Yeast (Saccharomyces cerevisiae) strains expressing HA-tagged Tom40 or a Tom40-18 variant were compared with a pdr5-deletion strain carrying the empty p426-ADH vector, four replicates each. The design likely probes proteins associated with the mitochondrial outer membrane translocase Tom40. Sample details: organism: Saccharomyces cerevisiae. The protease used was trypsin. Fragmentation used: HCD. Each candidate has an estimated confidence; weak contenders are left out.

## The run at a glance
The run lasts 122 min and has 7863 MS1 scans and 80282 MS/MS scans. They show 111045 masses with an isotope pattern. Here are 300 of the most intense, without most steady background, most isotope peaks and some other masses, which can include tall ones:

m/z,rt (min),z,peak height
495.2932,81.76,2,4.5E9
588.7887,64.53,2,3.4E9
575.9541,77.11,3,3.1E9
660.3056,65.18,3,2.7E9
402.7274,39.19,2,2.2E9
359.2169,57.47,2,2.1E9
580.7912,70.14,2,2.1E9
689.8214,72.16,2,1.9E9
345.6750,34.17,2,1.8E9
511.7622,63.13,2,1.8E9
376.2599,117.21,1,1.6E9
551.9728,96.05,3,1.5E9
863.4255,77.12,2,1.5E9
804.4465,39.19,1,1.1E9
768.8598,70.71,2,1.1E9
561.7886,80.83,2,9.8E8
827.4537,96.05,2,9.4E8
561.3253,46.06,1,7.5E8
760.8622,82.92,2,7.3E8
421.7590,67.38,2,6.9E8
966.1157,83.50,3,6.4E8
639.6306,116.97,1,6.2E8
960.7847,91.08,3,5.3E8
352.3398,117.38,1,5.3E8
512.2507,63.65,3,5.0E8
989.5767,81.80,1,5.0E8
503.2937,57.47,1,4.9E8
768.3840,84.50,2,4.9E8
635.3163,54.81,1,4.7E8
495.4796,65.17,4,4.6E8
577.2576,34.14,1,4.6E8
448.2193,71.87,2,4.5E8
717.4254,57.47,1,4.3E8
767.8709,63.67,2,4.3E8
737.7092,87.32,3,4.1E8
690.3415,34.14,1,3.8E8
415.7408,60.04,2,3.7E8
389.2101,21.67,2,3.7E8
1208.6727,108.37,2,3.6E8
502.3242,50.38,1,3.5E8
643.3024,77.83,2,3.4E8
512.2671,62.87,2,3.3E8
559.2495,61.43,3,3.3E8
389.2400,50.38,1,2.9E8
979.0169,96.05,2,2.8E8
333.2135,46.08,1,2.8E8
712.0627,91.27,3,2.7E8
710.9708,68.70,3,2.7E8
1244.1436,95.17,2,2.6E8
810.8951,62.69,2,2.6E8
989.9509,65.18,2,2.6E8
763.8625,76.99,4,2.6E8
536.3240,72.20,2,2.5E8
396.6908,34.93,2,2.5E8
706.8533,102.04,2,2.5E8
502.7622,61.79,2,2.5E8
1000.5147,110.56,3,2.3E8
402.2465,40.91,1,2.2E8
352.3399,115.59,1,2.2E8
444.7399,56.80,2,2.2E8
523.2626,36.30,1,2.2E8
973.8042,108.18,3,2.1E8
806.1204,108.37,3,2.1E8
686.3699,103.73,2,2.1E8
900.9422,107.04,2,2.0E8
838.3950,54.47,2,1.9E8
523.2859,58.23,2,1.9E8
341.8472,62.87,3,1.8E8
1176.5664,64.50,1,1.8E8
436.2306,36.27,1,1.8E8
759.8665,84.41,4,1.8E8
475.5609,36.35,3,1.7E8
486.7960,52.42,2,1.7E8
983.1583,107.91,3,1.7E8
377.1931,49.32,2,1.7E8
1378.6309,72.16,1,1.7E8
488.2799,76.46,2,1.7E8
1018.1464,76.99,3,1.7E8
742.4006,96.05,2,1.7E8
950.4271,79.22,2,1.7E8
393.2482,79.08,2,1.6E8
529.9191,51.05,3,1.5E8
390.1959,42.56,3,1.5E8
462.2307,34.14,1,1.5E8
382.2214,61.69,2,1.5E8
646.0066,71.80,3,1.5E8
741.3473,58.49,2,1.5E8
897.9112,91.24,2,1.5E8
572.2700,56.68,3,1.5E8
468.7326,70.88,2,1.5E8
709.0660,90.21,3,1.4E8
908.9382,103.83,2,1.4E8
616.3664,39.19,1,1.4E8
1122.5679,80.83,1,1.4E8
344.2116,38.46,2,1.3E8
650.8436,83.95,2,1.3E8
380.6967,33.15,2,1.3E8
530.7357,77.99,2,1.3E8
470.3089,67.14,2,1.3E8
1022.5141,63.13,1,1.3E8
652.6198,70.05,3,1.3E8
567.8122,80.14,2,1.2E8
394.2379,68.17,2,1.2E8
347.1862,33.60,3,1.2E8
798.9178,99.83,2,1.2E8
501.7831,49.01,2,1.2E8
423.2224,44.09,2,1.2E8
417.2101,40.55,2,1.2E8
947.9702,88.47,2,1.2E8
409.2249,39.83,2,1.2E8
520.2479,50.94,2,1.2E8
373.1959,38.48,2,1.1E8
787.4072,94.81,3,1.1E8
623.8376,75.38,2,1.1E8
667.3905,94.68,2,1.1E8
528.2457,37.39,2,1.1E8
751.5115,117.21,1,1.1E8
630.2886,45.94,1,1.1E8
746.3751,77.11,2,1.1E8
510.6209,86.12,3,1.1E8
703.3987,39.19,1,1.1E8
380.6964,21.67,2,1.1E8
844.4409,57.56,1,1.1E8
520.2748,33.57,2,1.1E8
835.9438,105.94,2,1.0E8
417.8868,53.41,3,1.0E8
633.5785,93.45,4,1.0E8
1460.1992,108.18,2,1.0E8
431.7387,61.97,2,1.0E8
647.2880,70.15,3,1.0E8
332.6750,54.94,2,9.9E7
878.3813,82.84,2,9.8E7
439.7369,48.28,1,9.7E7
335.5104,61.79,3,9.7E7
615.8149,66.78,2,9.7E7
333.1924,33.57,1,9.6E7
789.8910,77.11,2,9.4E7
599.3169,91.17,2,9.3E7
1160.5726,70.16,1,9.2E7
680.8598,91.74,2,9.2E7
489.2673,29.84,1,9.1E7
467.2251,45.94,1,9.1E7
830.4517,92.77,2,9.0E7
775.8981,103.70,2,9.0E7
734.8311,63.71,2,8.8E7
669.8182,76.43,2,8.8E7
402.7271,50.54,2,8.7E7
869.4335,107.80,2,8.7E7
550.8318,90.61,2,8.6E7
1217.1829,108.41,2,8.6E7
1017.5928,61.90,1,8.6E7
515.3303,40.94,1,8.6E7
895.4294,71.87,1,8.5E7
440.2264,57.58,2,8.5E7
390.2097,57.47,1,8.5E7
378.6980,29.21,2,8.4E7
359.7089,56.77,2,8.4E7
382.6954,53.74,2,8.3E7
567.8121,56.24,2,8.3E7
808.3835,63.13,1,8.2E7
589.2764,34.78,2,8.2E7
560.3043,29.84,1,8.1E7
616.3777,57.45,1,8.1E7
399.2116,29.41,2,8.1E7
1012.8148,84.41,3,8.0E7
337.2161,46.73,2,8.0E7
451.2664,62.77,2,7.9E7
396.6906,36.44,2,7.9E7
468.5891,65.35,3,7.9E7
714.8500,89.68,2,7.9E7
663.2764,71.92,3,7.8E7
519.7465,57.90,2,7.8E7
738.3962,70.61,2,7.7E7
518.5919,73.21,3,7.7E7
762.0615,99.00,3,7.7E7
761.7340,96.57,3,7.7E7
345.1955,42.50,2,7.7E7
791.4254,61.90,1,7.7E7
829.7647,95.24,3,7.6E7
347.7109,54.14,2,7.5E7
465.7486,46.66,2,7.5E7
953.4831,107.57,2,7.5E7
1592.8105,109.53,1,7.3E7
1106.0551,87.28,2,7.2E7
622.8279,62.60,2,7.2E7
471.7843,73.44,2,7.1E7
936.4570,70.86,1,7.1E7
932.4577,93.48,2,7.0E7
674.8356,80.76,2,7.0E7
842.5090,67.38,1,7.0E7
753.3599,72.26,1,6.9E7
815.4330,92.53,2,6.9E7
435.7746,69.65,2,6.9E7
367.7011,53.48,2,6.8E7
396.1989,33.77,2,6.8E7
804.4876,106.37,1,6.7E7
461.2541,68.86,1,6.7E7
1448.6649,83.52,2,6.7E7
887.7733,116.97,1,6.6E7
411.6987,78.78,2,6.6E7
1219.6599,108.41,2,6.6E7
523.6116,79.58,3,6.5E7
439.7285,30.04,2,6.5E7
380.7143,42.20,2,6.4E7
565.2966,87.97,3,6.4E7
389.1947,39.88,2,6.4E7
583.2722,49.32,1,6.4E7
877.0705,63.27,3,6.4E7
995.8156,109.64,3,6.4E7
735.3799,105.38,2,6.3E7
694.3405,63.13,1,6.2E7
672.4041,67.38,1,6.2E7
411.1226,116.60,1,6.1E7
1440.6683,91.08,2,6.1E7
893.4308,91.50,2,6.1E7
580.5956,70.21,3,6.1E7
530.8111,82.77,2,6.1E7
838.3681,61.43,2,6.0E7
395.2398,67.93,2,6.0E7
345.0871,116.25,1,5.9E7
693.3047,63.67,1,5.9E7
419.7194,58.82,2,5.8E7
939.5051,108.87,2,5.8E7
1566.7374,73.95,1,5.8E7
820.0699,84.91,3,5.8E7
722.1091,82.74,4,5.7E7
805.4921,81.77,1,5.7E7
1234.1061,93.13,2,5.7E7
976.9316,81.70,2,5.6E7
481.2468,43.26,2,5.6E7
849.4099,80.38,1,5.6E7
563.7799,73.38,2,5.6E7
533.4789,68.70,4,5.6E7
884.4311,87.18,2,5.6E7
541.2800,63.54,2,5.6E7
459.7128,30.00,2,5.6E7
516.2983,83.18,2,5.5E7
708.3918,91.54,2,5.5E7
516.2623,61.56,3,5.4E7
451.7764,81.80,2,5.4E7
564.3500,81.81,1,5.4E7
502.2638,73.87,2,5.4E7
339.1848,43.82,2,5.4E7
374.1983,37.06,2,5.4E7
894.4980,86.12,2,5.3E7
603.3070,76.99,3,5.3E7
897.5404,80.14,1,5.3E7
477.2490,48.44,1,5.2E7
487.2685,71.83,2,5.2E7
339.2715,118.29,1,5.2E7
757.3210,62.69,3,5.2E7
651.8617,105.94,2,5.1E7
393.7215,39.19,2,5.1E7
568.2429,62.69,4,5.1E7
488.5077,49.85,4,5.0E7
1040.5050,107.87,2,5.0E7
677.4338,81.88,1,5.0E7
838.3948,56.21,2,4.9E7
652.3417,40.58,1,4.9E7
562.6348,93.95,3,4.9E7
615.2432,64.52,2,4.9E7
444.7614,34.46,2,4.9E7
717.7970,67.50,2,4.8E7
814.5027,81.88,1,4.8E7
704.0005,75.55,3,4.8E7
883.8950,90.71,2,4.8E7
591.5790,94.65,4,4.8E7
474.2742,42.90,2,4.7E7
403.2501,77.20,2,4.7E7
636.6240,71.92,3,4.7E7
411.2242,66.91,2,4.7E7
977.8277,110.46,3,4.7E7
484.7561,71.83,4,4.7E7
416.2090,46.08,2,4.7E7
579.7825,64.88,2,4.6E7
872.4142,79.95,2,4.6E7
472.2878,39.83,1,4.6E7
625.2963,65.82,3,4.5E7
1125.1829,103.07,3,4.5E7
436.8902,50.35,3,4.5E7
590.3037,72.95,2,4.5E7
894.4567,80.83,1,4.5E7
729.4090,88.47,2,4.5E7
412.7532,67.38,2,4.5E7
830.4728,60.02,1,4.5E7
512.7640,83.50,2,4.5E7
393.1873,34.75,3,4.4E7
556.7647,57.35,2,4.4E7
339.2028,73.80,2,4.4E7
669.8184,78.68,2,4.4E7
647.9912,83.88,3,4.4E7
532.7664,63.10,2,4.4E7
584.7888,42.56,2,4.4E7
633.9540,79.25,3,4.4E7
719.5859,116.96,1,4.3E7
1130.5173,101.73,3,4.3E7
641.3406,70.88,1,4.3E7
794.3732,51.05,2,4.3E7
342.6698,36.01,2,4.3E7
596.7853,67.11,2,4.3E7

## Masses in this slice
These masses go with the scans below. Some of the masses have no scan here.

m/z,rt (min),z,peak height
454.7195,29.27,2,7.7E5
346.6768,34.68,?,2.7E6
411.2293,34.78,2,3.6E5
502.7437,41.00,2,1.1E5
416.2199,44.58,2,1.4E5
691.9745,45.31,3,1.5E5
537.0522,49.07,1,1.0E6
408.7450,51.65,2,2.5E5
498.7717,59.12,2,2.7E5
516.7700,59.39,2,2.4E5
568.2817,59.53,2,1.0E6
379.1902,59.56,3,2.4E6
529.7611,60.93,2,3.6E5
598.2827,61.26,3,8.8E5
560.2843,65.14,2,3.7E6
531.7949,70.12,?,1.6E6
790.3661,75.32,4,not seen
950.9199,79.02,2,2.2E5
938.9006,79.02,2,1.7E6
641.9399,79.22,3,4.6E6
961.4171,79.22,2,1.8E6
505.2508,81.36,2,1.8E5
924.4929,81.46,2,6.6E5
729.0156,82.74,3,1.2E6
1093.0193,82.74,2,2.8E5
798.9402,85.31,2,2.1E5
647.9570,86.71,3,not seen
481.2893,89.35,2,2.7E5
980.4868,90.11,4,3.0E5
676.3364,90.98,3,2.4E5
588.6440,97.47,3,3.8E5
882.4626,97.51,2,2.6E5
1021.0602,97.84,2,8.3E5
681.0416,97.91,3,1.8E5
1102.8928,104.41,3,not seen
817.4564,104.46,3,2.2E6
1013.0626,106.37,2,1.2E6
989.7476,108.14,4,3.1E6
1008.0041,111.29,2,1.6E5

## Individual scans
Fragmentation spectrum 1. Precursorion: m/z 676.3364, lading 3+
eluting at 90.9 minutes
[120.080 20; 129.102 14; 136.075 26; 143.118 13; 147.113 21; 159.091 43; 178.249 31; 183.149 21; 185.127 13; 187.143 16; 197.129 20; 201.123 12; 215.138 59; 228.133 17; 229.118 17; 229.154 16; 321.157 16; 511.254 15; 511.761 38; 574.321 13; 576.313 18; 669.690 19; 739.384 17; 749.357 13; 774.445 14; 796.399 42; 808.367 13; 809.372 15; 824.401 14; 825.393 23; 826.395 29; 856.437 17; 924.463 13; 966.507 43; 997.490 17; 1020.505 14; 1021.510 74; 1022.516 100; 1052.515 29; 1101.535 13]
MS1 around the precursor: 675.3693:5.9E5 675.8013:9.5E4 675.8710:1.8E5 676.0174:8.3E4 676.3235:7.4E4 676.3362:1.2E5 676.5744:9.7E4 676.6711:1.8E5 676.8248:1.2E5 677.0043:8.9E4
Identified fragments: y1 +K at 147.113 | y2 +C[+71.0371] at 321.157 | y5 +ALA at 576.313 | y6 +Y at 739.384 | y7 +G at 796.399 | y9 +GL at 966.507 | b2 +LD at 229.118 | y1-H2O at 129.102 | b11-CH4SO at 997.490 | a2 at 201.123 | GIG internal at 228.133 | imm Y at 136.075
Putative peptide: LDAGTNATM[+15.9949]GIGLGYALAC[+71.0371]K
Conf.: 90%

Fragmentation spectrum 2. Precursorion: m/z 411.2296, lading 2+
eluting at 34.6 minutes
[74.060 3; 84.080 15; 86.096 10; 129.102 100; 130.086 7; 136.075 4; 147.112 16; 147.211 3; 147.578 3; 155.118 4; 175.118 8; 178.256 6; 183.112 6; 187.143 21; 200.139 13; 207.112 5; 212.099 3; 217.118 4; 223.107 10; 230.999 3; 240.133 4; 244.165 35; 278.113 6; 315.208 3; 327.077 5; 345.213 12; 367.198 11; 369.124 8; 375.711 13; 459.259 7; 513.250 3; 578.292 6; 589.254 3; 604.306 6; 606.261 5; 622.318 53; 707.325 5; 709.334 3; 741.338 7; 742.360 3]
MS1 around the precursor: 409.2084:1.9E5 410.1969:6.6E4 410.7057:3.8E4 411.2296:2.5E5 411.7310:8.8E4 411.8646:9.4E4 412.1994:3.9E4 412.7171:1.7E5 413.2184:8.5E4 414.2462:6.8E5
Identified fragments: y1 +K at 147.112 | y2 +P at 244.165 | y3 +T at 345.213 | y4 +N at 459.259 | y5 +Y at 622.318 | y6++ +K at 375.711 | b2 +AK at 200.139 | b5 +YNT at 578.292 | y1-H2O at 129.102 | y1-NH3 at 130.086 | y5-H2O at 604.306 | y6-NH3++ at 367.198 | b2-NH3 at 183.112 | YN internal at 278.113 | imm T at 74.060 | imm K-NH3 at 84.080 | imm Y at 136.075
Putative peptide: AKYNTPK
Conf.: 99%

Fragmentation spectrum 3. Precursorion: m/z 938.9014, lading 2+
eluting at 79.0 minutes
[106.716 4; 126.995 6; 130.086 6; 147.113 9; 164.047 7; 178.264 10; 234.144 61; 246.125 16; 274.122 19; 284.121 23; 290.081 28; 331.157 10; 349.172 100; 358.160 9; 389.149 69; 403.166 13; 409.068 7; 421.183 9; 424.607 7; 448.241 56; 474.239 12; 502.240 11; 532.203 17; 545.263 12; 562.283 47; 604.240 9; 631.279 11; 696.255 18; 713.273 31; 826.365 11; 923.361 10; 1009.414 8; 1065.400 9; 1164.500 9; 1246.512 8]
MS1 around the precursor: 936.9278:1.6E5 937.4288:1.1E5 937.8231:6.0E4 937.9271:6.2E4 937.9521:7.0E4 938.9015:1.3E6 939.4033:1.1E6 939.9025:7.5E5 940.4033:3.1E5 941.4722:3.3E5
Identified fragments: y1 +K at 147.113 | y2 +S at 234.144 | y3 +D at 349.172 | y4 +V at 448.241 | y5 +N at 562.283 | y6 +C[+47.9847] at 713.273 | y7 +L at 826.365 | y10 +YEQ at 1246.512 | b2 +VC[+71.0371] at 274.122 | b3 +D at 389.149 | b4 +I at 502.240 | b5 +E at 631.279 | y1-NH3 at 130.086 | y3-H2O at 331.157 | y5-NH3 at 545.263 | y6-NH3 at 696.255 | a2 at 246.125 | a4 at 474.239 | C[+71.0371]D internal at 290.081 | DIE internal at 358.160 | C[+71.0371]DI internal at 403.166
Putative peptide: VC[+71.0371]DIEYEQLC[+47.9847]NVDSK
Conf.: 40%
Alternative assignments: something unlisted (60%)

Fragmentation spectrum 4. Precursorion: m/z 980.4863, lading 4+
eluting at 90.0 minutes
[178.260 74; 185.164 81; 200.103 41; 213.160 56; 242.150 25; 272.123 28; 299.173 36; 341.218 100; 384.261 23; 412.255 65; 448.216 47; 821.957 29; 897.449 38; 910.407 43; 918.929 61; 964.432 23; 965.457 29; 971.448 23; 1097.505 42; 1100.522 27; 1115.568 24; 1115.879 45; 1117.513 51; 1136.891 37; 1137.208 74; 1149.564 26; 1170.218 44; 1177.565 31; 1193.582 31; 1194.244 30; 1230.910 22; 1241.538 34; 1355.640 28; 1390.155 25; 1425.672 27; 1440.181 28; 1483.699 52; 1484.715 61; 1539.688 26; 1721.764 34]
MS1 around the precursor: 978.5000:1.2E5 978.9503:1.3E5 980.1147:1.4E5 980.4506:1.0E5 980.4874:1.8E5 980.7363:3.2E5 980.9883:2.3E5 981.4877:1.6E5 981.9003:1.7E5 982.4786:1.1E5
Identified fragments: y4 at 448.216 | y10 at 1241.538 | y12 +AL at 1425.672 | y19++ at 1117.513 | y25++ at 1440.181 | y26++ +S at 1483.699 | y33+++ at 1193.582 | b2 +VI at 213.160 | b3 +Q at 341.218 | b4 +A at 412.255 | a2 at 185.164 | a4 at 384.261 | QAV internal at 299.173
Putative peptide: VIQAVGGSIQSTTSDIKPEHLGTC[+71.0371]ALFEEM[+15.9949]QIGSER
Conf.: 90%

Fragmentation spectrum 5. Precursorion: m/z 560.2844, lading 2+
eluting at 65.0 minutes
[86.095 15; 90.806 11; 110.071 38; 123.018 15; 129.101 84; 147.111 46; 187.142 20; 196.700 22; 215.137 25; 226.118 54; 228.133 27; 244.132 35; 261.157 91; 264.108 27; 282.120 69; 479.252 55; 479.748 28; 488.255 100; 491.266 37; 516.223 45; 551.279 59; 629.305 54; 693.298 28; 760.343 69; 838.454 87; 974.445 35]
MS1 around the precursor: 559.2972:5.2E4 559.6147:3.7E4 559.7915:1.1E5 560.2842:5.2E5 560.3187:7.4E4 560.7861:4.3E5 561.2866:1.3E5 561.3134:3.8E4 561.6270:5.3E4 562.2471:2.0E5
Identified fragments: y1 +K at 147.111 | y2 +N at 261.157 | y4 +MV at 491.266 | y7 +SFI at 838.454 | y8++ +H at 488.255 | b3 +SGH at 282.120 | b5 +SF at 516.223 | b6 +I at 629.305 | b7 +M at 760.343 | y1-H2O at 129.101 | y2-NH3 at 244.132 | y8-H2O++ at 479.252 | y8-NH3++ at 479.748 | b3-H2O at 264.108 | precursor-H2O++ at 551.279 | imm L/I at 86.095 | imm H at 110.071
Putative peptide: SGHSFIMVNK
Conf.: 99%

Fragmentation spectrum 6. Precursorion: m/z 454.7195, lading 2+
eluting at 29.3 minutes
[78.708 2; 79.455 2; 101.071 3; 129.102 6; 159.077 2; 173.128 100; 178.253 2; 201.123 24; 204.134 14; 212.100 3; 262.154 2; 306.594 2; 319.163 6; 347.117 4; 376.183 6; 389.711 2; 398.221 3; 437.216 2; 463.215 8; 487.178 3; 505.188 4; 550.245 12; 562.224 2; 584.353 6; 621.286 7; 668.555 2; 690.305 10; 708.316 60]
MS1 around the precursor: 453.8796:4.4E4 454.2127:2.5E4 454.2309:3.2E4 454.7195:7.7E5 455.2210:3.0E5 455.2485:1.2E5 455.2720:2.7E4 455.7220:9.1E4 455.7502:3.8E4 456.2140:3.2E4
Identified fragments: y2 +GK at 204.134 | y3 +N(+0.98) at 319.163 | y4 +G at 376.183 | y5 +S at 463.215 | y6 +S at 550.245 | y7 +A at 621.286 | y8 +S at 708.316 | b2 +TV at 201.123 | y1-H2O at 129.102 | y8-H2O at 690.305 | a2 at 173.128 | SA internal at 159.077 | SSGN(+0.98) internal at 347.117
Putative peptide: TVSASSGN(+0.98)GK
Conf.: 99%

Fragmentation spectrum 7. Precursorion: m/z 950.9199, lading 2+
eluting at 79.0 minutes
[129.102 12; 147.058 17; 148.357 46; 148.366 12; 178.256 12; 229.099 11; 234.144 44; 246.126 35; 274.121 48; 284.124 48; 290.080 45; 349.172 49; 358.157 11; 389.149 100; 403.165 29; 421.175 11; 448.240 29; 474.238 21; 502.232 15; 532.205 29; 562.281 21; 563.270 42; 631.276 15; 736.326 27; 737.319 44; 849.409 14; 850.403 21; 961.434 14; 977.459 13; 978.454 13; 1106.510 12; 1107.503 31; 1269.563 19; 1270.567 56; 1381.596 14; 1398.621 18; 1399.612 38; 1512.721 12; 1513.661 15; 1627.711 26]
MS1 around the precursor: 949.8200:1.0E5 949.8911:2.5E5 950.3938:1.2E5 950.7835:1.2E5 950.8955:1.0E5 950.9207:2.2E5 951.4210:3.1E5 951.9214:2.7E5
Identified fragments: y2 +SK at 234.144 | y3 +D at 349.172 | y4 +V at 448.240 | y5 +N[+0.9840] at 563.270 | y6 +C[+71.0371] at 737.319 | y7 +L at 850.403 | y8 +Q at 978.454 | y9 +E at 1107.503 | y10 +Y at 1270.567 | y11 +E at 1399.612 | y13 +DI at 1627.711 | b2 +VC[+71.0371] at 274.121 | b3 +D at 389.149 | b4 +I at 502.232 | b5 +E at 631.276 | y1-H2O at 129.102 | y8-NH3 at 961.434 | y11-H2O at 1381.596 | a2 at 246.126 | a4 at 474.238 | C[+71.0371]D internal at 290.080 | C[+71.0371]DI internal at 403.165 | C[+71.0371]DIE internal at 532.205
Putative peptide: VC[+71.0371]DIEYEQLC[+71.0371]N[+0.9840]VDSK
Conf.: 80%
Alternative assignments: VC[+71.0371]DIEYEQ[+0.9840]LC[+71.0371]NVDSK (10%)
Same sequence; the site is what is uncertain.

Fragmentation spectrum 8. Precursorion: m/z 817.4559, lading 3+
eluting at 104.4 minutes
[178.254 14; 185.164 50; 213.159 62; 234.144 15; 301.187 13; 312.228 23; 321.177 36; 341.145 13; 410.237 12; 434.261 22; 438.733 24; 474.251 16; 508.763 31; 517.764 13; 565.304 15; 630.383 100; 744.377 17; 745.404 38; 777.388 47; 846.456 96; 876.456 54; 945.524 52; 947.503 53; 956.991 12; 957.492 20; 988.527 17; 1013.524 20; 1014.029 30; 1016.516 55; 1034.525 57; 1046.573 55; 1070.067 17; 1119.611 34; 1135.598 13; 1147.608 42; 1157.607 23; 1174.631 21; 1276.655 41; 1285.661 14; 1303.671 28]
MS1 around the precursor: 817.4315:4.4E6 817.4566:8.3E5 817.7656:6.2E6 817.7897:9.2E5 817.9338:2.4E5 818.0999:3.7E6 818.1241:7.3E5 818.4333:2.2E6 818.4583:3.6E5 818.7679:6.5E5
Identified fragments: y9 at 988.527 | y10 +F at 1135.598 | y17++ at 956.991 | y18++ +L at 1013.524 | y19++ +I at 1070.067 | y20++ +V at 1119.611 | b2 +VI at 213.159 | b3 +V at 312.228 | b15++ at 846.456 | a2 at 185.164 | y17++ M+1 at 957.492 | y18++ M+1 at 1014.029
Putative peptide: VIVILTDVYGNKFNN(+0.98)VLLTADK
Conf.: 60%
Alternative assignments: VIVILTDVYGNKFN(+0.98)NVLLTADK (25%)
Same sequence; the site is what is uncertain.

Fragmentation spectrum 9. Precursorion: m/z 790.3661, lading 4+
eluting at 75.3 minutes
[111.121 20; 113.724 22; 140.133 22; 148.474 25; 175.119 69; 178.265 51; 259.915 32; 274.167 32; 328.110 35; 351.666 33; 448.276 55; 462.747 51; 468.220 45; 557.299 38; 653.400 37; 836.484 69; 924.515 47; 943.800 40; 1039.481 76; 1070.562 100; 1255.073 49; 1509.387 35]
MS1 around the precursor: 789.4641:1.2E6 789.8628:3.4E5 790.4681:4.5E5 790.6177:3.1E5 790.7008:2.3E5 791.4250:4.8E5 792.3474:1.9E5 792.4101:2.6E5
Identified fragments: none made
Putative peptide: no reliable match

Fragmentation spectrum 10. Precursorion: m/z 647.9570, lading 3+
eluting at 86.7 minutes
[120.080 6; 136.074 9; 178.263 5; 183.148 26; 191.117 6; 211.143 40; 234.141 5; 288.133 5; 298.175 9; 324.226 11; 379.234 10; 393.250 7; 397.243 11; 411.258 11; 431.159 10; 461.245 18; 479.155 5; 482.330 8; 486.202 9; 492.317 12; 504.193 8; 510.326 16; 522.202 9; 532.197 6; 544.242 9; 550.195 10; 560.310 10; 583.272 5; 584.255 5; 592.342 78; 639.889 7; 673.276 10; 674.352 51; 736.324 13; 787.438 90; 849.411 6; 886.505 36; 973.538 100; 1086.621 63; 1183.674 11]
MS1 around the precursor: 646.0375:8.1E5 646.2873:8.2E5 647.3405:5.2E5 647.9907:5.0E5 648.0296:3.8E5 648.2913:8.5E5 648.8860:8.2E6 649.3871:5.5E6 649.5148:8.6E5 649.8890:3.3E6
Identified fragments: y2 +SK at 234.141 | y6 at 736.324 | y7 +L at 849.411 | b3 +[+42.0106]-VC[+71.0371]D at 431.159 | b4 +I at 544.242 | b5 +E at 673.276 | a2 at 288.133 | imm Y at 136.074
Putative peptide: [+42.0106]-VC[+71.0371]DIEYEQLC[+71.0371]NVDSK
Conf.: 40%
Alternative assignments: something unlisted (60%)

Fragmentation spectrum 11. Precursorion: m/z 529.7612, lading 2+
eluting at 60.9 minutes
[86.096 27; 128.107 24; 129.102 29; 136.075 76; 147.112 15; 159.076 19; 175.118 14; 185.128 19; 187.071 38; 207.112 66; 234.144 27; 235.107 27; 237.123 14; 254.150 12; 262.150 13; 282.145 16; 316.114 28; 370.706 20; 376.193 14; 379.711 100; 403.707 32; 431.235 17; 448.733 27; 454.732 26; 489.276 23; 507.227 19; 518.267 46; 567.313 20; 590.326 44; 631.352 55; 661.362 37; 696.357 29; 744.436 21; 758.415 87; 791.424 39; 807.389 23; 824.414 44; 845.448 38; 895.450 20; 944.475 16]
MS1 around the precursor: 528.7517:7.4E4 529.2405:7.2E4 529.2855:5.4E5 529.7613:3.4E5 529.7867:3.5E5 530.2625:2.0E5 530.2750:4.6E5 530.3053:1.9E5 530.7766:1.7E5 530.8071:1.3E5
Identified fragments: y1 +K at 147.112 | y2 +S at 234.144 | y5 +SFV at 567.313 | y6 +E at 696.357 | y7 +Q at 824.414 | y8 +A at 895.450 | b2 +YA at 235.107 | y1-H2O at 129.102 | y7-NH3 at 807.389 | y7-H2O++ at 403.707 | a2 at 207.112 | imm Y at 136.075
Putative peptide: YAQESFVSK
Conf.: 99%

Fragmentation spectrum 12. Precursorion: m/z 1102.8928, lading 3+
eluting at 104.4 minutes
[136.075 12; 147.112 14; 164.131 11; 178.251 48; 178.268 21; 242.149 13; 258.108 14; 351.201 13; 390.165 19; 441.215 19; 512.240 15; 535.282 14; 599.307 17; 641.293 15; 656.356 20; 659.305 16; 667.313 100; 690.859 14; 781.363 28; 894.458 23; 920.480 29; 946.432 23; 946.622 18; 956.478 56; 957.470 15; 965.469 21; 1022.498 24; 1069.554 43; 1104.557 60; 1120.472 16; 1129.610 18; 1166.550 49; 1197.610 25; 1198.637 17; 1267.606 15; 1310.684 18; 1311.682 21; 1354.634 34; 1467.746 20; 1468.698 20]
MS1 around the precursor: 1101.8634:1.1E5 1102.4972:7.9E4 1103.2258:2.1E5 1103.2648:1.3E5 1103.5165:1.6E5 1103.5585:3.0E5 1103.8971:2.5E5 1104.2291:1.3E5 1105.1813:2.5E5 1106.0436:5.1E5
Identified fragments: y1 +K at 147.112 | y3 +YM at 441.215 | y5 +PE at 667.313 | y6 +N at 781.363 | y8 +AL at 965.469 | y9 +G at 1022.498 | y11 +GS at 1166.550 | y12 +T at 1267.606 | y13 +S at 1354.634 | b6 at 659.305 | b9 +SPL at 956.478 | b10 +I at 1069.554 | b11 +Q at 1197.610 | b12 +L at 1310.684 | b6-H2O at 641.293 | IQ internal at 242.149 | PEY internal at 390.165 | imm Y at 136.075 | b12 M+1 at 1311.682
Putative peptide: LPATEM(+15.99)SPLIQLSVGSQAISTGSGALNPEYMK
Conf.: 90%

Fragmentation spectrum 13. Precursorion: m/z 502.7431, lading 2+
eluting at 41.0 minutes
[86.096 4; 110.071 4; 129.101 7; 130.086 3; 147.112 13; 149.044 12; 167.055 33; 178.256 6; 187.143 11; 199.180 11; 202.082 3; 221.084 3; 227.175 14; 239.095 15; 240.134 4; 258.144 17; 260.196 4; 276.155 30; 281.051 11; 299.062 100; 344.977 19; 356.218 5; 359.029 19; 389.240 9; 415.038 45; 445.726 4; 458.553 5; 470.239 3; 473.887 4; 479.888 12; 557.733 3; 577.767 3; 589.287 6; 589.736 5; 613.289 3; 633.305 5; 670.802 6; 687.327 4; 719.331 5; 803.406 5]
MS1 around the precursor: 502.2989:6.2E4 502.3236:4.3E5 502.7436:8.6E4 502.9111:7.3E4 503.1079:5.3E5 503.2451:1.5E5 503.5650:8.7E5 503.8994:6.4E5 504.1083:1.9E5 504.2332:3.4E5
Identified fragments: y1 +K at 147.112 | y2 +E at 276.155 | y4 +HG at 470.239 | y5 +Y at 633.305 | y7 +GI at 803.406 | y8++ +S at 445.726 | b2 +NS at 202.082 | y1-H2O at 129.101 | y1-NH3 at 130.086 | y2-H2O at 258.144 | imm L/I at 86.096 | imm H at 110.071
Putative peptide: NSGIYHGEK
Conf.: 99%

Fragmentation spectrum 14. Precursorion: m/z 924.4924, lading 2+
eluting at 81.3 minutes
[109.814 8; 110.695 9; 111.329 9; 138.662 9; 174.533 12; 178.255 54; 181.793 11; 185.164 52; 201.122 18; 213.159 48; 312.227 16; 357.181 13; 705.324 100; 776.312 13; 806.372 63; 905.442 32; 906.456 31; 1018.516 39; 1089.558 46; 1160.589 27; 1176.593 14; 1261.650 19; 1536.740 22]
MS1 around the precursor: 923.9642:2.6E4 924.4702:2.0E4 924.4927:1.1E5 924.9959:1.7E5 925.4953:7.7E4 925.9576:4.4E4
Identified fragments: y6 at 705.324 | y7 +T at 806.372 | y8 +V at 905.442 | y9 +L at 1018.516 | y10 +A at 1089.558 | y11 +A at 1160.589 | y12 +T at 1261.650 | y15 +TSS at 1536.740 | b2 +VI at 213.159 | b3 +V at 312.227 | a2 at 185.164 | VT internal at 201.122
Putative peptide: VIVTSSTAALVTPTDMNK
Conf.: 99%

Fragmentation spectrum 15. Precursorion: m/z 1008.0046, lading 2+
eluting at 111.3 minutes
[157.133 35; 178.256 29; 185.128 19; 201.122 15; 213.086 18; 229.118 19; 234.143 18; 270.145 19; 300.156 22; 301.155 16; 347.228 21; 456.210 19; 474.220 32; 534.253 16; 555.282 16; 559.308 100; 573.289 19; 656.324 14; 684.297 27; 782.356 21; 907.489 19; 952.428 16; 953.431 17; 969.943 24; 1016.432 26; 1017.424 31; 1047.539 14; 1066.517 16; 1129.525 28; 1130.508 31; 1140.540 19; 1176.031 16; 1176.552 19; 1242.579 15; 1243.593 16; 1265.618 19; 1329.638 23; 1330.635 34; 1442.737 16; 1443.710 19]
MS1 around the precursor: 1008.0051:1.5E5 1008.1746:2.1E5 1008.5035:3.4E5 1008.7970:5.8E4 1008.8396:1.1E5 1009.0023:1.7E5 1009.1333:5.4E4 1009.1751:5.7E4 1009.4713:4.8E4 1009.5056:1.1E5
Identified fragments: y5 at 534.253 | y9 at 1016.432 | y10 +L at 1129.525 | y12 +SI at 1329.638 | b5 at 474.220 | b6 +V at 573.289 | y3-NH3 at 301.155 | b3-H2O at 270.145 | b5-H2O at 456.210 | b6-H2O at 555.282 | LAD internal at 300.156 | y12 M+1 at 1330.635
Putative peptide: SSLADVLSILAM(+15.99)TYSENGK
Conf.: 90%

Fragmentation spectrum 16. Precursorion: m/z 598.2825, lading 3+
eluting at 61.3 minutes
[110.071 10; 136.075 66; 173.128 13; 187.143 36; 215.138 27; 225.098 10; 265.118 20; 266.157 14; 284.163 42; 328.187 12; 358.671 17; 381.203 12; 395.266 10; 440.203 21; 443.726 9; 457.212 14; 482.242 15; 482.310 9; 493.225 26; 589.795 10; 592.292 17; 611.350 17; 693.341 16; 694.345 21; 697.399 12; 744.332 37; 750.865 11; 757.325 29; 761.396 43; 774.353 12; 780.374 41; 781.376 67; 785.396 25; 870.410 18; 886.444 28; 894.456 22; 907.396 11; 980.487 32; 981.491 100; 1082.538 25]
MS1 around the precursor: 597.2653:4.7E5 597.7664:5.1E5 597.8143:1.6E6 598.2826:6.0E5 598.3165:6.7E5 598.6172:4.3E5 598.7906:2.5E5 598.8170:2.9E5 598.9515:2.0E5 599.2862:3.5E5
Identified fragments: y4 at 482.310 | y5 +E at 611.350 | y6 +C[+71.0371] at 785.396 | y7 +T at 886.444 | y7++ at 443.726 | y12++ at 750.865 | b6 at 744.332 | b7 +Y at 907.396 | a2 at 265.118 | EVV internal at 328.187 | imm H at 110.071 | imm Y at 136.075
Putative peptide: YESHNLYTC[+71.0371]EVVHK
Conf.: 90%

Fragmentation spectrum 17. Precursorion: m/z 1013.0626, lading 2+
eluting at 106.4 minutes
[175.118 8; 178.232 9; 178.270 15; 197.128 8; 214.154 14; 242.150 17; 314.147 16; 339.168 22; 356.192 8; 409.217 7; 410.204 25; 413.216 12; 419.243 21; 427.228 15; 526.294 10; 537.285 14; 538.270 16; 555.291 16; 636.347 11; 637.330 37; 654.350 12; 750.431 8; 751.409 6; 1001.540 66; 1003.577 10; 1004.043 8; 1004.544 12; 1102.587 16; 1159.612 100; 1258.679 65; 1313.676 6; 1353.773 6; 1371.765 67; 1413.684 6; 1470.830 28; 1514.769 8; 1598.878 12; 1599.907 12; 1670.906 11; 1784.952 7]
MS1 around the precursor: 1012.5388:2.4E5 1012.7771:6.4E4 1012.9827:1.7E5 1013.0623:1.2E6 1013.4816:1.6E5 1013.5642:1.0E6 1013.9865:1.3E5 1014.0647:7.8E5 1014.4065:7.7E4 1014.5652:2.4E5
Identified fragments: y1 +R at 175.118 | y3 +LM at 419.243 | y9 at 1001.540 | y10 +T at 1102.587 | y11 +G at 1159.612 | y12 +V at 1258.679 | y13 +I at 1371.765 | y14 +V at 1470.830 | y15 +Q at 1598.878 | b2 +QI at 242.150 | b3 +N at 356.192 | b4 +A at 427.228 | b5 +Q at 555.291 | b6 +V at 654.350 | b3-NH3 at 339.168 | b4-H2O at 409.217 | b4-NH3 at 410.204 | b6-H2O at 636.347 | b6-NH3 at 637.330 | a2 at 214.154 | precursor-H2O++ at 1004.043 | precursor-NH3++ at 1004.544 | NAQ internal at 314.147 | NAQV internal at 413.216
Putative peptide: QINAQVIVGTPGTVLDLMR
Conf.: 99%

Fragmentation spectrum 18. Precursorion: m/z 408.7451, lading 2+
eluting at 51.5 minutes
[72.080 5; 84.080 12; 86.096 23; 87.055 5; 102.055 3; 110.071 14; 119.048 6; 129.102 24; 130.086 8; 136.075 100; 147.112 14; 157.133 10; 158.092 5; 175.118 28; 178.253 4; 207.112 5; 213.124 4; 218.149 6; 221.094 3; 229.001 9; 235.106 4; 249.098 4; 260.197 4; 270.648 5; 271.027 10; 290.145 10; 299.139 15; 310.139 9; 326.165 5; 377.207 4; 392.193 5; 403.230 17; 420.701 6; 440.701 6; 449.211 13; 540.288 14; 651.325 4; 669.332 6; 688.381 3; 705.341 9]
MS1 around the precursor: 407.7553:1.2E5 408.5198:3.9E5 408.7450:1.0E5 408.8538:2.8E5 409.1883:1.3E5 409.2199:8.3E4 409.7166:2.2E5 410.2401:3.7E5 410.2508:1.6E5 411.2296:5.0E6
Identified fragments: y1 +K at 147.112 | y2 +A at 218.149 | y6 at 688.381 | y1-H2O at 129.102 | y1-NH3 at 130.086 | imm K-NH3 at 84.080 | imm L/I at 86.096 | imm E at 102.055
Putative peptide: KIDLEAK
Conf.: 45%
Alternative assignments: something unlisted (55%)

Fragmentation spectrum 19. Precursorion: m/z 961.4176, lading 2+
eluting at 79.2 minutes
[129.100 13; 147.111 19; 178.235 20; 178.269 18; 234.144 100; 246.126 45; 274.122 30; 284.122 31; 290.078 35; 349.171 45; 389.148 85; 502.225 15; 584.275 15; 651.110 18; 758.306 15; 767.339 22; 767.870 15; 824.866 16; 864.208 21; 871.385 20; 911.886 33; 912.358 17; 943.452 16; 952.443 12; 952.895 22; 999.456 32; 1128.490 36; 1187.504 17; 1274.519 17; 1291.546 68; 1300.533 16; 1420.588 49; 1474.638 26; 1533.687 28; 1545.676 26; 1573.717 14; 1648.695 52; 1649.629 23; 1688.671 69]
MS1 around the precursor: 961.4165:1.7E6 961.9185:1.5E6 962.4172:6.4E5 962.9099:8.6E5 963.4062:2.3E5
Identified fragments: y1 +K at 147.111 | y2 +S at 234.144 | y5 +NVD[+21.9819] at 584.275 | y6 +C[+71.0371] at 758.306 | y7 +L at 871.385 | y8 +Q at 999.456 | y9 +E at 1128.490 | y10 +Y at 1291.546 | y11 +E at 1420.588 | y12 +I at 1533.687 | y12++ at 767.339 | y13 +D at 1648.695 | y13++ at 824.866 | y14++ +C[+71.0371] at 911.886 | b2 +VC[+71.0371] at 274.122 | b3 +D at 389.148 | b4 +I at 502.225 | b13 at 1688.671 | y1-H2O at 129.100 | y10-NH3 at 1274.519 | a2 at 246.126 | precursor-NH3++ at 952.895 | C[+71.0371]D internal at 290.078
Putative peptide: VC(+71.04)DIEYEQLC(+71.04)NVDSK and a sodium ion in place of a proton (+21.982 Da), position not fixed by the fragments
Conf.: 40%
Alternative assignments: something unlisted (60%)

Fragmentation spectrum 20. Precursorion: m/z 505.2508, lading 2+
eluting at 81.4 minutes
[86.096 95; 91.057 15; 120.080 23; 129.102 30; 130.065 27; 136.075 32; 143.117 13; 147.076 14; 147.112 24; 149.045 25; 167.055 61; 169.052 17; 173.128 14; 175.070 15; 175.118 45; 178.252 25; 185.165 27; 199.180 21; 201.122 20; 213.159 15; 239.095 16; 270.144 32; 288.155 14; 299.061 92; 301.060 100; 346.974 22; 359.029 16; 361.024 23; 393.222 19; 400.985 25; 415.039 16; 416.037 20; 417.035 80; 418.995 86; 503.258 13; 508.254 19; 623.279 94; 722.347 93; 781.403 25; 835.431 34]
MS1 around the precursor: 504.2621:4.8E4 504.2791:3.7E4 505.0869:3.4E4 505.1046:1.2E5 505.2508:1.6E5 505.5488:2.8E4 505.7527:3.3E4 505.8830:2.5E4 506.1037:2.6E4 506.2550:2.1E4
Identified fragments: y1 +R at 175.118 | y3 +FA at 393.222 | y4 +D at 508.254 | y5 +D at 623.279 | y6 +V at 722.347 | y7 +L at 835.431 | b2 +SS at 175.070 | b3 +L at 288.155 | b3-H2O at 270.144 | a2 at 147.076 | imm L/I at 86.096 | imm F at 120.080
Putative peptide: SSLVDDFAR
Conf.: 99%

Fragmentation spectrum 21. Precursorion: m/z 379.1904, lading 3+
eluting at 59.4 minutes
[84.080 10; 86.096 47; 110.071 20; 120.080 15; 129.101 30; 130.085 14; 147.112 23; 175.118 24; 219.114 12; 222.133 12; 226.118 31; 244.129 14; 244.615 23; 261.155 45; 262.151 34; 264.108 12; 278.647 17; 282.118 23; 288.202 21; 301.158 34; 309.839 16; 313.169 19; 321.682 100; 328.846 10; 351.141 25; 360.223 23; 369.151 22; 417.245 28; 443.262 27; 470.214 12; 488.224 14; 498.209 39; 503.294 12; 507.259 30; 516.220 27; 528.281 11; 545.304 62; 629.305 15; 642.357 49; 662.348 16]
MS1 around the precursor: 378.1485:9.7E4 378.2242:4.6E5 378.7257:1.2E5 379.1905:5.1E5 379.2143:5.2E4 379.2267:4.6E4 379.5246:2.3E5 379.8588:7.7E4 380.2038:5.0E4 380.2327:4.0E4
Compared with scan 5, the neutral mass is about 16.00 Da heavier. Recurring here: that scan's b3, b5, b6, y1 and y2. Shifted by that mass: scan 5's y4 to 507.259.
Identified fragments: y1 +K at 147.112 | y2 +N at 261.155 | y3 +V at 360.223 | y4 +M(+15.99) at 507.259 | b3 +SGH at 282.118 | b4 +S at 369.151 | b5 +F at 516.220 | b6 +I at 629.305 | y1-H2O at 129.101 | y1-NH3 at 130.085 | y2-NH3 at 244.129 | y4-CH4SO at 443.262 | b3-H2O at 264.108 | b4-H2O at 351.141 | b5-H2O at 498.209 | a5 at 488.224 | imm K-NH3 at 84.080 | imm L/I at 86.096 | imm H at 110.071 | imm F at 120.080
Putative peptide: SGHSFIM(+15.99)VNK
Conf.: 99%

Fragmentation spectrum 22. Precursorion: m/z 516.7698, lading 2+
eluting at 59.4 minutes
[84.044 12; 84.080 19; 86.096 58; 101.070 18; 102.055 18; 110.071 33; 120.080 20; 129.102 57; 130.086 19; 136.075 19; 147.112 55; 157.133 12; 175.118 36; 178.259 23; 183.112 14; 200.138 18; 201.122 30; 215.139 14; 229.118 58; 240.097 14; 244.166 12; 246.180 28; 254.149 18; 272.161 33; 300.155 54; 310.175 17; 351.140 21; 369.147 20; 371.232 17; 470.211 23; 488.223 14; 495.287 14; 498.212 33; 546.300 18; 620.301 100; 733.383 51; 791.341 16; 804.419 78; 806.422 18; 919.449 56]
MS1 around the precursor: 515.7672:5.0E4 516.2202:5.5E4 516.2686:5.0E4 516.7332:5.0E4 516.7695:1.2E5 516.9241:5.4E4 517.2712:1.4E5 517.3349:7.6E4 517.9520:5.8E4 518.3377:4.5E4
Identified fragments: y1 +R at 175.118 | y5 at 620.301 | y6 +L at 733.383 | y7 +A at 804.419 | y8 +D at 919.449 | b2 +ID at 229.118 | b3 +A at 300.155 | a2 at 201.122 | a3 at 272.161 | imm E-H2O at 84.044 | imm L/I at 86.096 | imm Q at 101.070 | imm E at 102.055
Putative peptide: IDALSETQR
Conf.: 99%

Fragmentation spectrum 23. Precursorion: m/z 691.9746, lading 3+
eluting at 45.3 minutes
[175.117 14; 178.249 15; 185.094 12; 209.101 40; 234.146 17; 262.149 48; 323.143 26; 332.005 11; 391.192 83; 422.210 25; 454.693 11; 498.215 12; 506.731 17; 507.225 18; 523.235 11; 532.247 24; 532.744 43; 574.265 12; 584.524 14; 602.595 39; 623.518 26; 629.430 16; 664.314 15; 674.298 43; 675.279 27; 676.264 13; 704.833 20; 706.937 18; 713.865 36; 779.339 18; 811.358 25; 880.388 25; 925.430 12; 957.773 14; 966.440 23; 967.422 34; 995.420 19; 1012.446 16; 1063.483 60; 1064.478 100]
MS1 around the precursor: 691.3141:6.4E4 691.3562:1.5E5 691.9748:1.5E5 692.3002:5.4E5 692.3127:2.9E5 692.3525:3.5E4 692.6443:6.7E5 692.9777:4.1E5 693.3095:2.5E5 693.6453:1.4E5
Identified fragments: none made
Putative peptide: no peptide assigned

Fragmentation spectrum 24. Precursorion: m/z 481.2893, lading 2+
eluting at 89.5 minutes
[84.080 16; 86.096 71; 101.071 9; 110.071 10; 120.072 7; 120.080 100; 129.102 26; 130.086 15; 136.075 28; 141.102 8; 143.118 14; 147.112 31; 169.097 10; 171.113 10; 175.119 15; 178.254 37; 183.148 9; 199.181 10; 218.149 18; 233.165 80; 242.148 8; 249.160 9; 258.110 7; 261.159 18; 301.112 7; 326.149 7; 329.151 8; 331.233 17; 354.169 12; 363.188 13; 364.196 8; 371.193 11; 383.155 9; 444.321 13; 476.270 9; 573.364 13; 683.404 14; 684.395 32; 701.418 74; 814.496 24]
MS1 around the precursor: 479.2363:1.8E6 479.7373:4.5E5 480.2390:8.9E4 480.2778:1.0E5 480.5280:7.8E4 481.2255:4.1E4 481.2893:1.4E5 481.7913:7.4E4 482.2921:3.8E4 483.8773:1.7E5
Identified fragments: y1 +K at 147.112 | y2 +A at 218.149 | y3 +L at 331.233 | y4 +L at 444.321 | y5 +E at 573.364 | y6 +Q at 701.418 | y7 +L at 814.496 | b2 +FL at 261.159 | y1-H2O at 129.102 | y1-NH3 at 130.086 | y6-H2O at 683.404 | y6-NH3 at 684.395 | a2 at 233.165 | LQ internal at 242.148 | QE internal at 258.110 | LQE internal at 371.193 | imm K-NH3 at 84.080 | imm L/I at 86.096 | imm Q at 101.071 | imm F at 120.080
Putative peptide: FLQELLAK
Conf.: 99%

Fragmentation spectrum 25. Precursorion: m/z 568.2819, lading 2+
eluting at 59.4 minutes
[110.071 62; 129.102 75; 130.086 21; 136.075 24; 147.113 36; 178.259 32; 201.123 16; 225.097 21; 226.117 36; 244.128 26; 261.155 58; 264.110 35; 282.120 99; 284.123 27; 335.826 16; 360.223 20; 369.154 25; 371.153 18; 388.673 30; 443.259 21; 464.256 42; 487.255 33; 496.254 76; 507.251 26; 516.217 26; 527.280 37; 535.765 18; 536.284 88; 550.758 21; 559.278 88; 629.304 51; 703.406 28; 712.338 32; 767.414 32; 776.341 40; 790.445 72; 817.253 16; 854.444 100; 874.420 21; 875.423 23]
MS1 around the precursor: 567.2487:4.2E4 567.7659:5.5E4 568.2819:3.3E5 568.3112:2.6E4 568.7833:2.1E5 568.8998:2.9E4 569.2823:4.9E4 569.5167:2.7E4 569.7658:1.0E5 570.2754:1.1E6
The same neutral mass as scan 21, in a different charge state and at about the same time. Recurring here: scan 21's b3, b4, b5, b6, y1, y2 and y3.
Identified fragments: y1 +K at 147.113 | y2 +N at 261.155 | y3 +V at 360.223 | y6 +FIM(+15.99) at 767.414 | y7 +S at 854.444 | y8++ +H at 496.254 | b3 +SGH at 282.120 | b4 +S at 369.154 | b5 +F at 516.217 | b6 +I at 629.304 | b7 +M(+15.99) at 776.341 | b7++ at 388.673 | y1-H2O at 129.102 | y1-NH3 at 130.086 | y2-NH3 at 244.128 | y4-CH4SO at 443.259 | y7-CH4SO at 790.445 | y8-CH4SO++ at 464.256 | y8-H2O++ at 487.255 | b3-H2O at 264.110 | b7-CH4SO at 712.338 | precursor-CH4SO++ at 536.284 | precursor-H2O++ at 559.278 | HS internal at 225.097 | imm H at 110.071
Putative peptide: SGHSFIM(+15.99)VNK
Conf.: 99%

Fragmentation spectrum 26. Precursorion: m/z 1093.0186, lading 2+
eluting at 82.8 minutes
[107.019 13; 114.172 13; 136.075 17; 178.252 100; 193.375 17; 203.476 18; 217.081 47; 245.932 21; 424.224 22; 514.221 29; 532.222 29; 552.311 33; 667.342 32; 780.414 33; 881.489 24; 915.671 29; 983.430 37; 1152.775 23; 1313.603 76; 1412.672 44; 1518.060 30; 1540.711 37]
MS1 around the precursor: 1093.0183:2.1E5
Identified fragments: y3 +NYK at 424.224 | y4 +K at 552.311 | y5 +D at 667.342 | y6 +I at 780.414 | y7 +T at 881.489 | y10 +C[+71.0371]EE at 1313.603 | y11 +V at 1412.672 | y12 +Q at 1540.711 | b2 +SE at 217.081 | b5 +IDS at 532.222 | b5-H2O at 514.221 | imm Y at 136.075
Putative peptide: SEIDSLQVC[+71.0371]EETIDKNYK
Conf.: 90%

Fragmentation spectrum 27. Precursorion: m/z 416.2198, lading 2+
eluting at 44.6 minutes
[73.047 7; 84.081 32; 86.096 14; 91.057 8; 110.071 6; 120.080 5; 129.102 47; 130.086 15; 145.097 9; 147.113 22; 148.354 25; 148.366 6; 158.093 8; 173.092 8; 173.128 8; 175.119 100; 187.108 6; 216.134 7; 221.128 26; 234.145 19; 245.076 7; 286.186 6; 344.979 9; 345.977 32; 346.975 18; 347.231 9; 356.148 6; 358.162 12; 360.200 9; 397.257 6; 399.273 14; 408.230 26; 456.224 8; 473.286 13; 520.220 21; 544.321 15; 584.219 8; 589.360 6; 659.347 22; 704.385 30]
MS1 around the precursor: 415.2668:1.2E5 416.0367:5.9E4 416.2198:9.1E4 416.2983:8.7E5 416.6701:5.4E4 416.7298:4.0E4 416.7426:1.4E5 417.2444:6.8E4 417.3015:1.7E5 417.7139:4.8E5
Identified fragments: y1 +R at 175.119 | y3 +QG at 360.200 | y4 +L at 473.286 | y5 +A at 544.321 | y6 +D at 659.347 | b2 +AT at 173.092 | y1-NH3 at 158.093 | a2 at 145.097 | imm L/I at 86.096
Putative peptide: ATDALQGR
Conf.: 99%

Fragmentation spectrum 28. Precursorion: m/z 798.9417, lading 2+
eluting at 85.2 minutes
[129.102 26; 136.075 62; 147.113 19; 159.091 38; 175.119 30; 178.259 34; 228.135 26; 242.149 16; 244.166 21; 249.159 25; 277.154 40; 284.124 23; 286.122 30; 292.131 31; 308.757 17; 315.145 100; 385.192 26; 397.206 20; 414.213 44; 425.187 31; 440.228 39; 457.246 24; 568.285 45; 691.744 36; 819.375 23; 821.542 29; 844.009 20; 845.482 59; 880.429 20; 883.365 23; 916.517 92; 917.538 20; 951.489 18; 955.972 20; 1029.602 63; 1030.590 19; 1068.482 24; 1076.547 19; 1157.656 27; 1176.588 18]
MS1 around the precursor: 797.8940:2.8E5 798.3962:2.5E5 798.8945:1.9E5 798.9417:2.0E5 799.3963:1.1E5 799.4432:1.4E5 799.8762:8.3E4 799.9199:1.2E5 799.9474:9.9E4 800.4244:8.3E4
Identified fragments: y1 +R at 175.119 | y8 at 845.482 | y9 +A at 916.517 | y10 +L at 1029.602 | y11 +Q at 1157.656 | b2 +LY at 277.154 | a2 at 249.159 | imm Y at 136.075
Putative peptide: LYYQLATQSGVVVR
Conf.: 90%

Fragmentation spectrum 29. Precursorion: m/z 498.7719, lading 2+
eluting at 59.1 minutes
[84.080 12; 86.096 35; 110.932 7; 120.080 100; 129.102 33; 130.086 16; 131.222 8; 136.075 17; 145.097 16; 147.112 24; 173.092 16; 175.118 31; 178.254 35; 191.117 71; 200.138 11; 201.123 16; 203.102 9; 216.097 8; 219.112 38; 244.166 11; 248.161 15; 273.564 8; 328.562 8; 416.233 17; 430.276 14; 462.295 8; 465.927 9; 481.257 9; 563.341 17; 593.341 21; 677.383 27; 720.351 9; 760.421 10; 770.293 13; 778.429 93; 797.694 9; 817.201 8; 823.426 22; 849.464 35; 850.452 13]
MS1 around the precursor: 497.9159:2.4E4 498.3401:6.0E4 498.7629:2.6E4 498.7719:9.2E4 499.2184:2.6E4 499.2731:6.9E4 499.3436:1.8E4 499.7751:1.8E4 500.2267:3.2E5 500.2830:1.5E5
Identified fragments: y1 +K at 147.112 | y2 +T at 248.161 | y4 +TL at 462.295 | y5 +T at 563.341 | y6 +N at 677.383 | y7 +T at 778.429 | y8 +A at 849.464 | b2 +FA at 219.112 | y1-H2O at 129.102 | y1-NH3 at 130.086 | y7-H2O at 760.421 | y8-H2O++ at 416.233 | a2 at 191.117 | AT-CO internal at 145.097 | AT internal at 173.092 | TT internal at 203.102 | TN internal at 216.097 | imm K-NH3 at 84.080 | imm L/I at 86.096 | imm F at 120.080
Putative peptide: FATNTTLTK
Conf.: 99%

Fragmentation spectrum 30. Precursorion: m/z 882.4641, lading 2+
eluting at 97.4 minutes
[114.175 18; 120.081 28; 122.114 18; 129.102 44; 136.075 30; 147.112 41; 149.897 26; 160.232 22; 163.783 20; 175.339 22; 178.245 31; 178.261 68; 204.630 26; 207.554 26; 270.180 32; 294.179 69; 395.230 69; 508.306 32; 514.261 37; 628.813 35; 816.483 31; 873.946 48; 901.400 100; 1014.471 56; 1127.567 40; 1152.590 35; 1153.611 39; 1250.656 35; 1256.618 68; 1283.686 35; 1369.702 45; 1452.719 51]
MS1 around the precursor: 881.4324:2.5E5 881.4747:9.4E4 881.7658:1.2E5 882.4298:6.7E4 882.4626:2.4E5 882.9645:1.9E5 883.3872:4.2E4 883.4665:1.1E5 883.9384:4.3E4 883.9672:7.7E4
Identified fragments: y1 +K at 147.112 | y2 +F at 294.179 | y3 +T at 395.230 | y4 +L at 508.306 | y11 at 1250.656 | b4 at 514.261 | b8 at 901.400 | b9 +L at 1014.471 | b10 +L at 1127.567 | b11 +E at 1256.618 | b11++ at 628.813 | b12 +L at 1369.702 | y1-H2O at 129.102 | b13-H2O at 1452.719 | precursor-NH3++ at 873.946 | imm F at 120.081
Putative peptide: IREDSANDLLELTFK
Conf.: 99%

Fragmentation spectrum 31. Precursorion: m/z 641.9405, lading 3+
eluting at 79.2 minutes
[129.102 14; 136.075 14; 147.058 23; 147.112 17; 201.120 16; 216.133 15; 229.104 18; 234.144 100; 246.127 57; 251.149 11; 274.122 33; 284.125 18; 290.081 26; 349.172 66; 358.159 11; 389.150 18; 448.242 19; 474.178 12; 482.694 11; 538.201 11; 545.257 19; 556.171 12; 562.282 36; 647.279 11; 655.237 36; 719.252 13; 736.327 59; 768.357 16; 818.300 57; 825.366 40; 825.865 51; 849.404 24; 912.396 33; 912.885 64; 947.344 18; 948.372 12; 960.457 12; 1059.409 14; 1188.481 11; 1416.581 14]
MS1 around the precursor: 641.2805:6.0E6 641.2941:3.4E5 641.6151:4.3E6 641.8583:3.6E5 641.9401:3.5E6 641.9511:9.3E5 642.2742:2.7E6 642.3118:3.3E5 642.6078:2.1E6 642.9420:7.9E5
Identified fragments: y1 +K at 147.112 | y2 +S at 234.144 | y3 +D at 349.172 | y4 +V at 448.242 | y5 +N at 562.282 | y6 +C[+71.0371] at 736.327 | y7 +L at 849.404 | y10++ +YE[+23.9581]Q at 647.279 | y13++ +DIE at 825.865 | y14++ +C[+71.0371] at 912.885 | b2 +VC[+71.0371] at 274.122 | b3 +D at 389.150 | b7 at 947.344 | b9 +QL at 1188.481 | y1-H2O at 129.102 | y2-H2O at 216.133 | y5-NH3 at 545.257 | y8-NH3 at 960.457 | a2 at 246.127 | C[+71.0371]D internal at 290.081 | DIE internal at 358.159 | imm Y at 136.075
Putative peptide: VC(+71.04)DIEYEQLC(+71.04)NVDSK plus an aluminium ion in place of three protons (+23.958 Da), site not determined
Conf.: 40%
Alternative assignments: something unlisted (60%)

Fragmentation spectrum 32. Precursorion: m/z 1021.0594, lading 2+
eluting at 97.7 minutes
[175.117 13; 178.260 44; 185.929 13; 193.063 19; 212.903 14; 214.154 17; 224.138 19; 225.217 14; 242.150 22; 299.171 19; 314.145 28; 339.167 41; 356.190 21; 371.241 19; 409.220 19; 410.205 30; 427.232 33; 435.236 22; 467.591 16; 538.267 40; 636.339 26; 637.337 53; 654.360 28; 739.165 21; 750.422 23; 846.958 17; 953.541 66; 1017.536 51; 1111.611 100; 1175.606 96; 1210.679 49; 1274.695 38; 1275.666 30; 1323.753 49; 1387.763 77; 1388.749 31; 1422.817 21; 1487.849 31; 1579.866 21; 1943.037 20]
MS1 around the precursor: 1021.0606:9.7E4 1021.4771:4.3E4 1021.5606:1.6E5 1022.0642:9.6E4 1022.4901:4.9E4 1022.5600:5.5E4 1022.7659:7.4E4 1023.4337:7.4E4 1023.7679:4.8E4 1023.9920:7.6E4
Relative to scan 17, this peptide measures about 15.99 Da heavier. The peaks in common include scan 17's b2, b3, b4, b6 and y1. Shifted by that mass: that scan's y3 to 435.236, y9 to 1017.536, y11 to 1175.606, y12 to 1274.695, y13 to 1387.763.
Identified fragments: y1 +R at 175.117 | y3 +LM(+15.99) at 435.236 | y9 at 1017.536 | y11 +GT at 1175.606 | y12 +V at 1274.695 | y13 +I at 1387.763 | b2 +QI at 242.150 | b3 +N at 356.190 | b4 +A at 427.232 | b6 +QV at 654.360 | y3-CH4SO at 371.241 | y9-CH4SO at 953.541 | y11-CH4SO at 1111.611 | y12-CH4SO at 1210.679 | y13-CH4SO at 1323.753 | b2-H2O at 224.138 | b3-NH3 at 339.167 | b4-H2O at 409.220 | b4-NH3 at 410.205 | b5-NH3 at 538.267 | b6-H2O at 636.339 | b6-NH3 at 637.337 | b7-NH3 at 750.422 | a2 at 214.154 | INA internal at 299.171 | NAQ internal at 314.145
Putative peptide: QINAQVIVGTPGTVLDLM(+15.99)R
Conf.: 99%

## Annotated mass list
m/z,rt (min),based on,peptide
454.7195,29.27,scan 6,TVSASSGN(+0.98)GK
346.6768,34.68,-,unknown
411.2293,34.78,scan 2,AKYNTPK
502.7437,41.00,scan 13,NSGIYHGEK
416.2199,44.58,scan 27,ATDALQGR
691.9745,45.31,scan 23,unknown
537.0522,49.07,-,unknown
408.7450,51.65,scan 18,KIDLEAK (only a guess)
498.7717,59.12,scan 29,FATNTTLTK
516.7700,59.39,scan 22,IDALSETQR
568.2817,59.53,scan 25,SGHSFIM(+15.99)VNK
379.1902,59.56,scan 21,SGHSFIM(+15.99)VNK
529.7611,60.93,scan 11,YAQESFVSK
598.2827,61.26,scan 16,YESHNLYTC[+71.0371]EVVHK
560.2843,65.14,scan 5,SGHSFIMVNK
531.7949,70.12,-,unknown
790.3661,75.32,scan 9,unknown
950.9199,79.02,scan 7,VC[+71.0371]DIEYEQLC[+71.0371]N[+0.9840]VDSK (site uncertain)
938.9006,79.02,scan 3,VC[+71.0371]DIEYEQLC[+47.9847]NVDSK (only a guess)
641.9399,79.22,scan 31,"VC(+71.04)DIEYEQLC(+71.04)NVDSK plus an aluminium ion in place of three protons (+23.958 Da), site not determined (only a guess)"
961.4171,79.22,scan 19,VC(+71.04)DIEYEQLC(+71.04)NVDSK with a sodium ion in place of a proton (+21.982 Da) (unlocalised) (only a guess)
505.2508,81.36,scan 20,SSLVDDFAR
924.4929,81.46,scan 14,VIVTSSTAALVTPTDMNK
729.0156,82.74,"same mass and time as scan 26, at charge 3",SEIDSLQVC[+71.0371]EETIDKNYK
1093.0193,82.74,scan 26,SEIDSLQVC[+71.0371]EETIDKNYK
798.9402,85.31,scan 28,LYYQLATQSGVVVR
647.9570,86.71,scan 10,[+42.0106]-VC[+71.0371]DIEYEQLC[+71.0371]NVDSK (only a guess)
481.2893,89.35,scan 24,FLQELLAK
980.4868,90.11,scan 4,VIQAVGGSIQSTTSDIKPEHLGTC[+71.0371]ALFEEM[+15.9949]QIGSER
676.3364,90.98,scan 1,LDAGTNATM[+15.9949]GIGLGYALAC[+71.0371]K
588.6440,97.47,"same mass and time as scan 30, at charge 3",IREDSANDLLELTFK
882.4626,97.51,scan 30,IREDSANDLLELTFK
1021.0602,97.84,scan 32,QINAQVIVGTPGTVLDLM(+15.99)R
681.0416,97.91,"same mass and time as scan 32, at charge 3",QINAQVIVGTPGTVLDLM(+15.99)R
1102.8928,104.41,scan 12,LPATEM(+15.99)SPLIQLSVGSQAISTGSGALNPEYMK
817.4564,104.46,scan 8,VIVILTDVYGNKFNN(+0.98)VLLTADK (site uncertain)
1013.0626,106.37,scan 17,QINAQVIVGTPGTVLDLMR
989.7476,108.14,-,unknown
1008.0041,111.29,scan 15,SSLADVLSILAM(+15.99)TYSENGK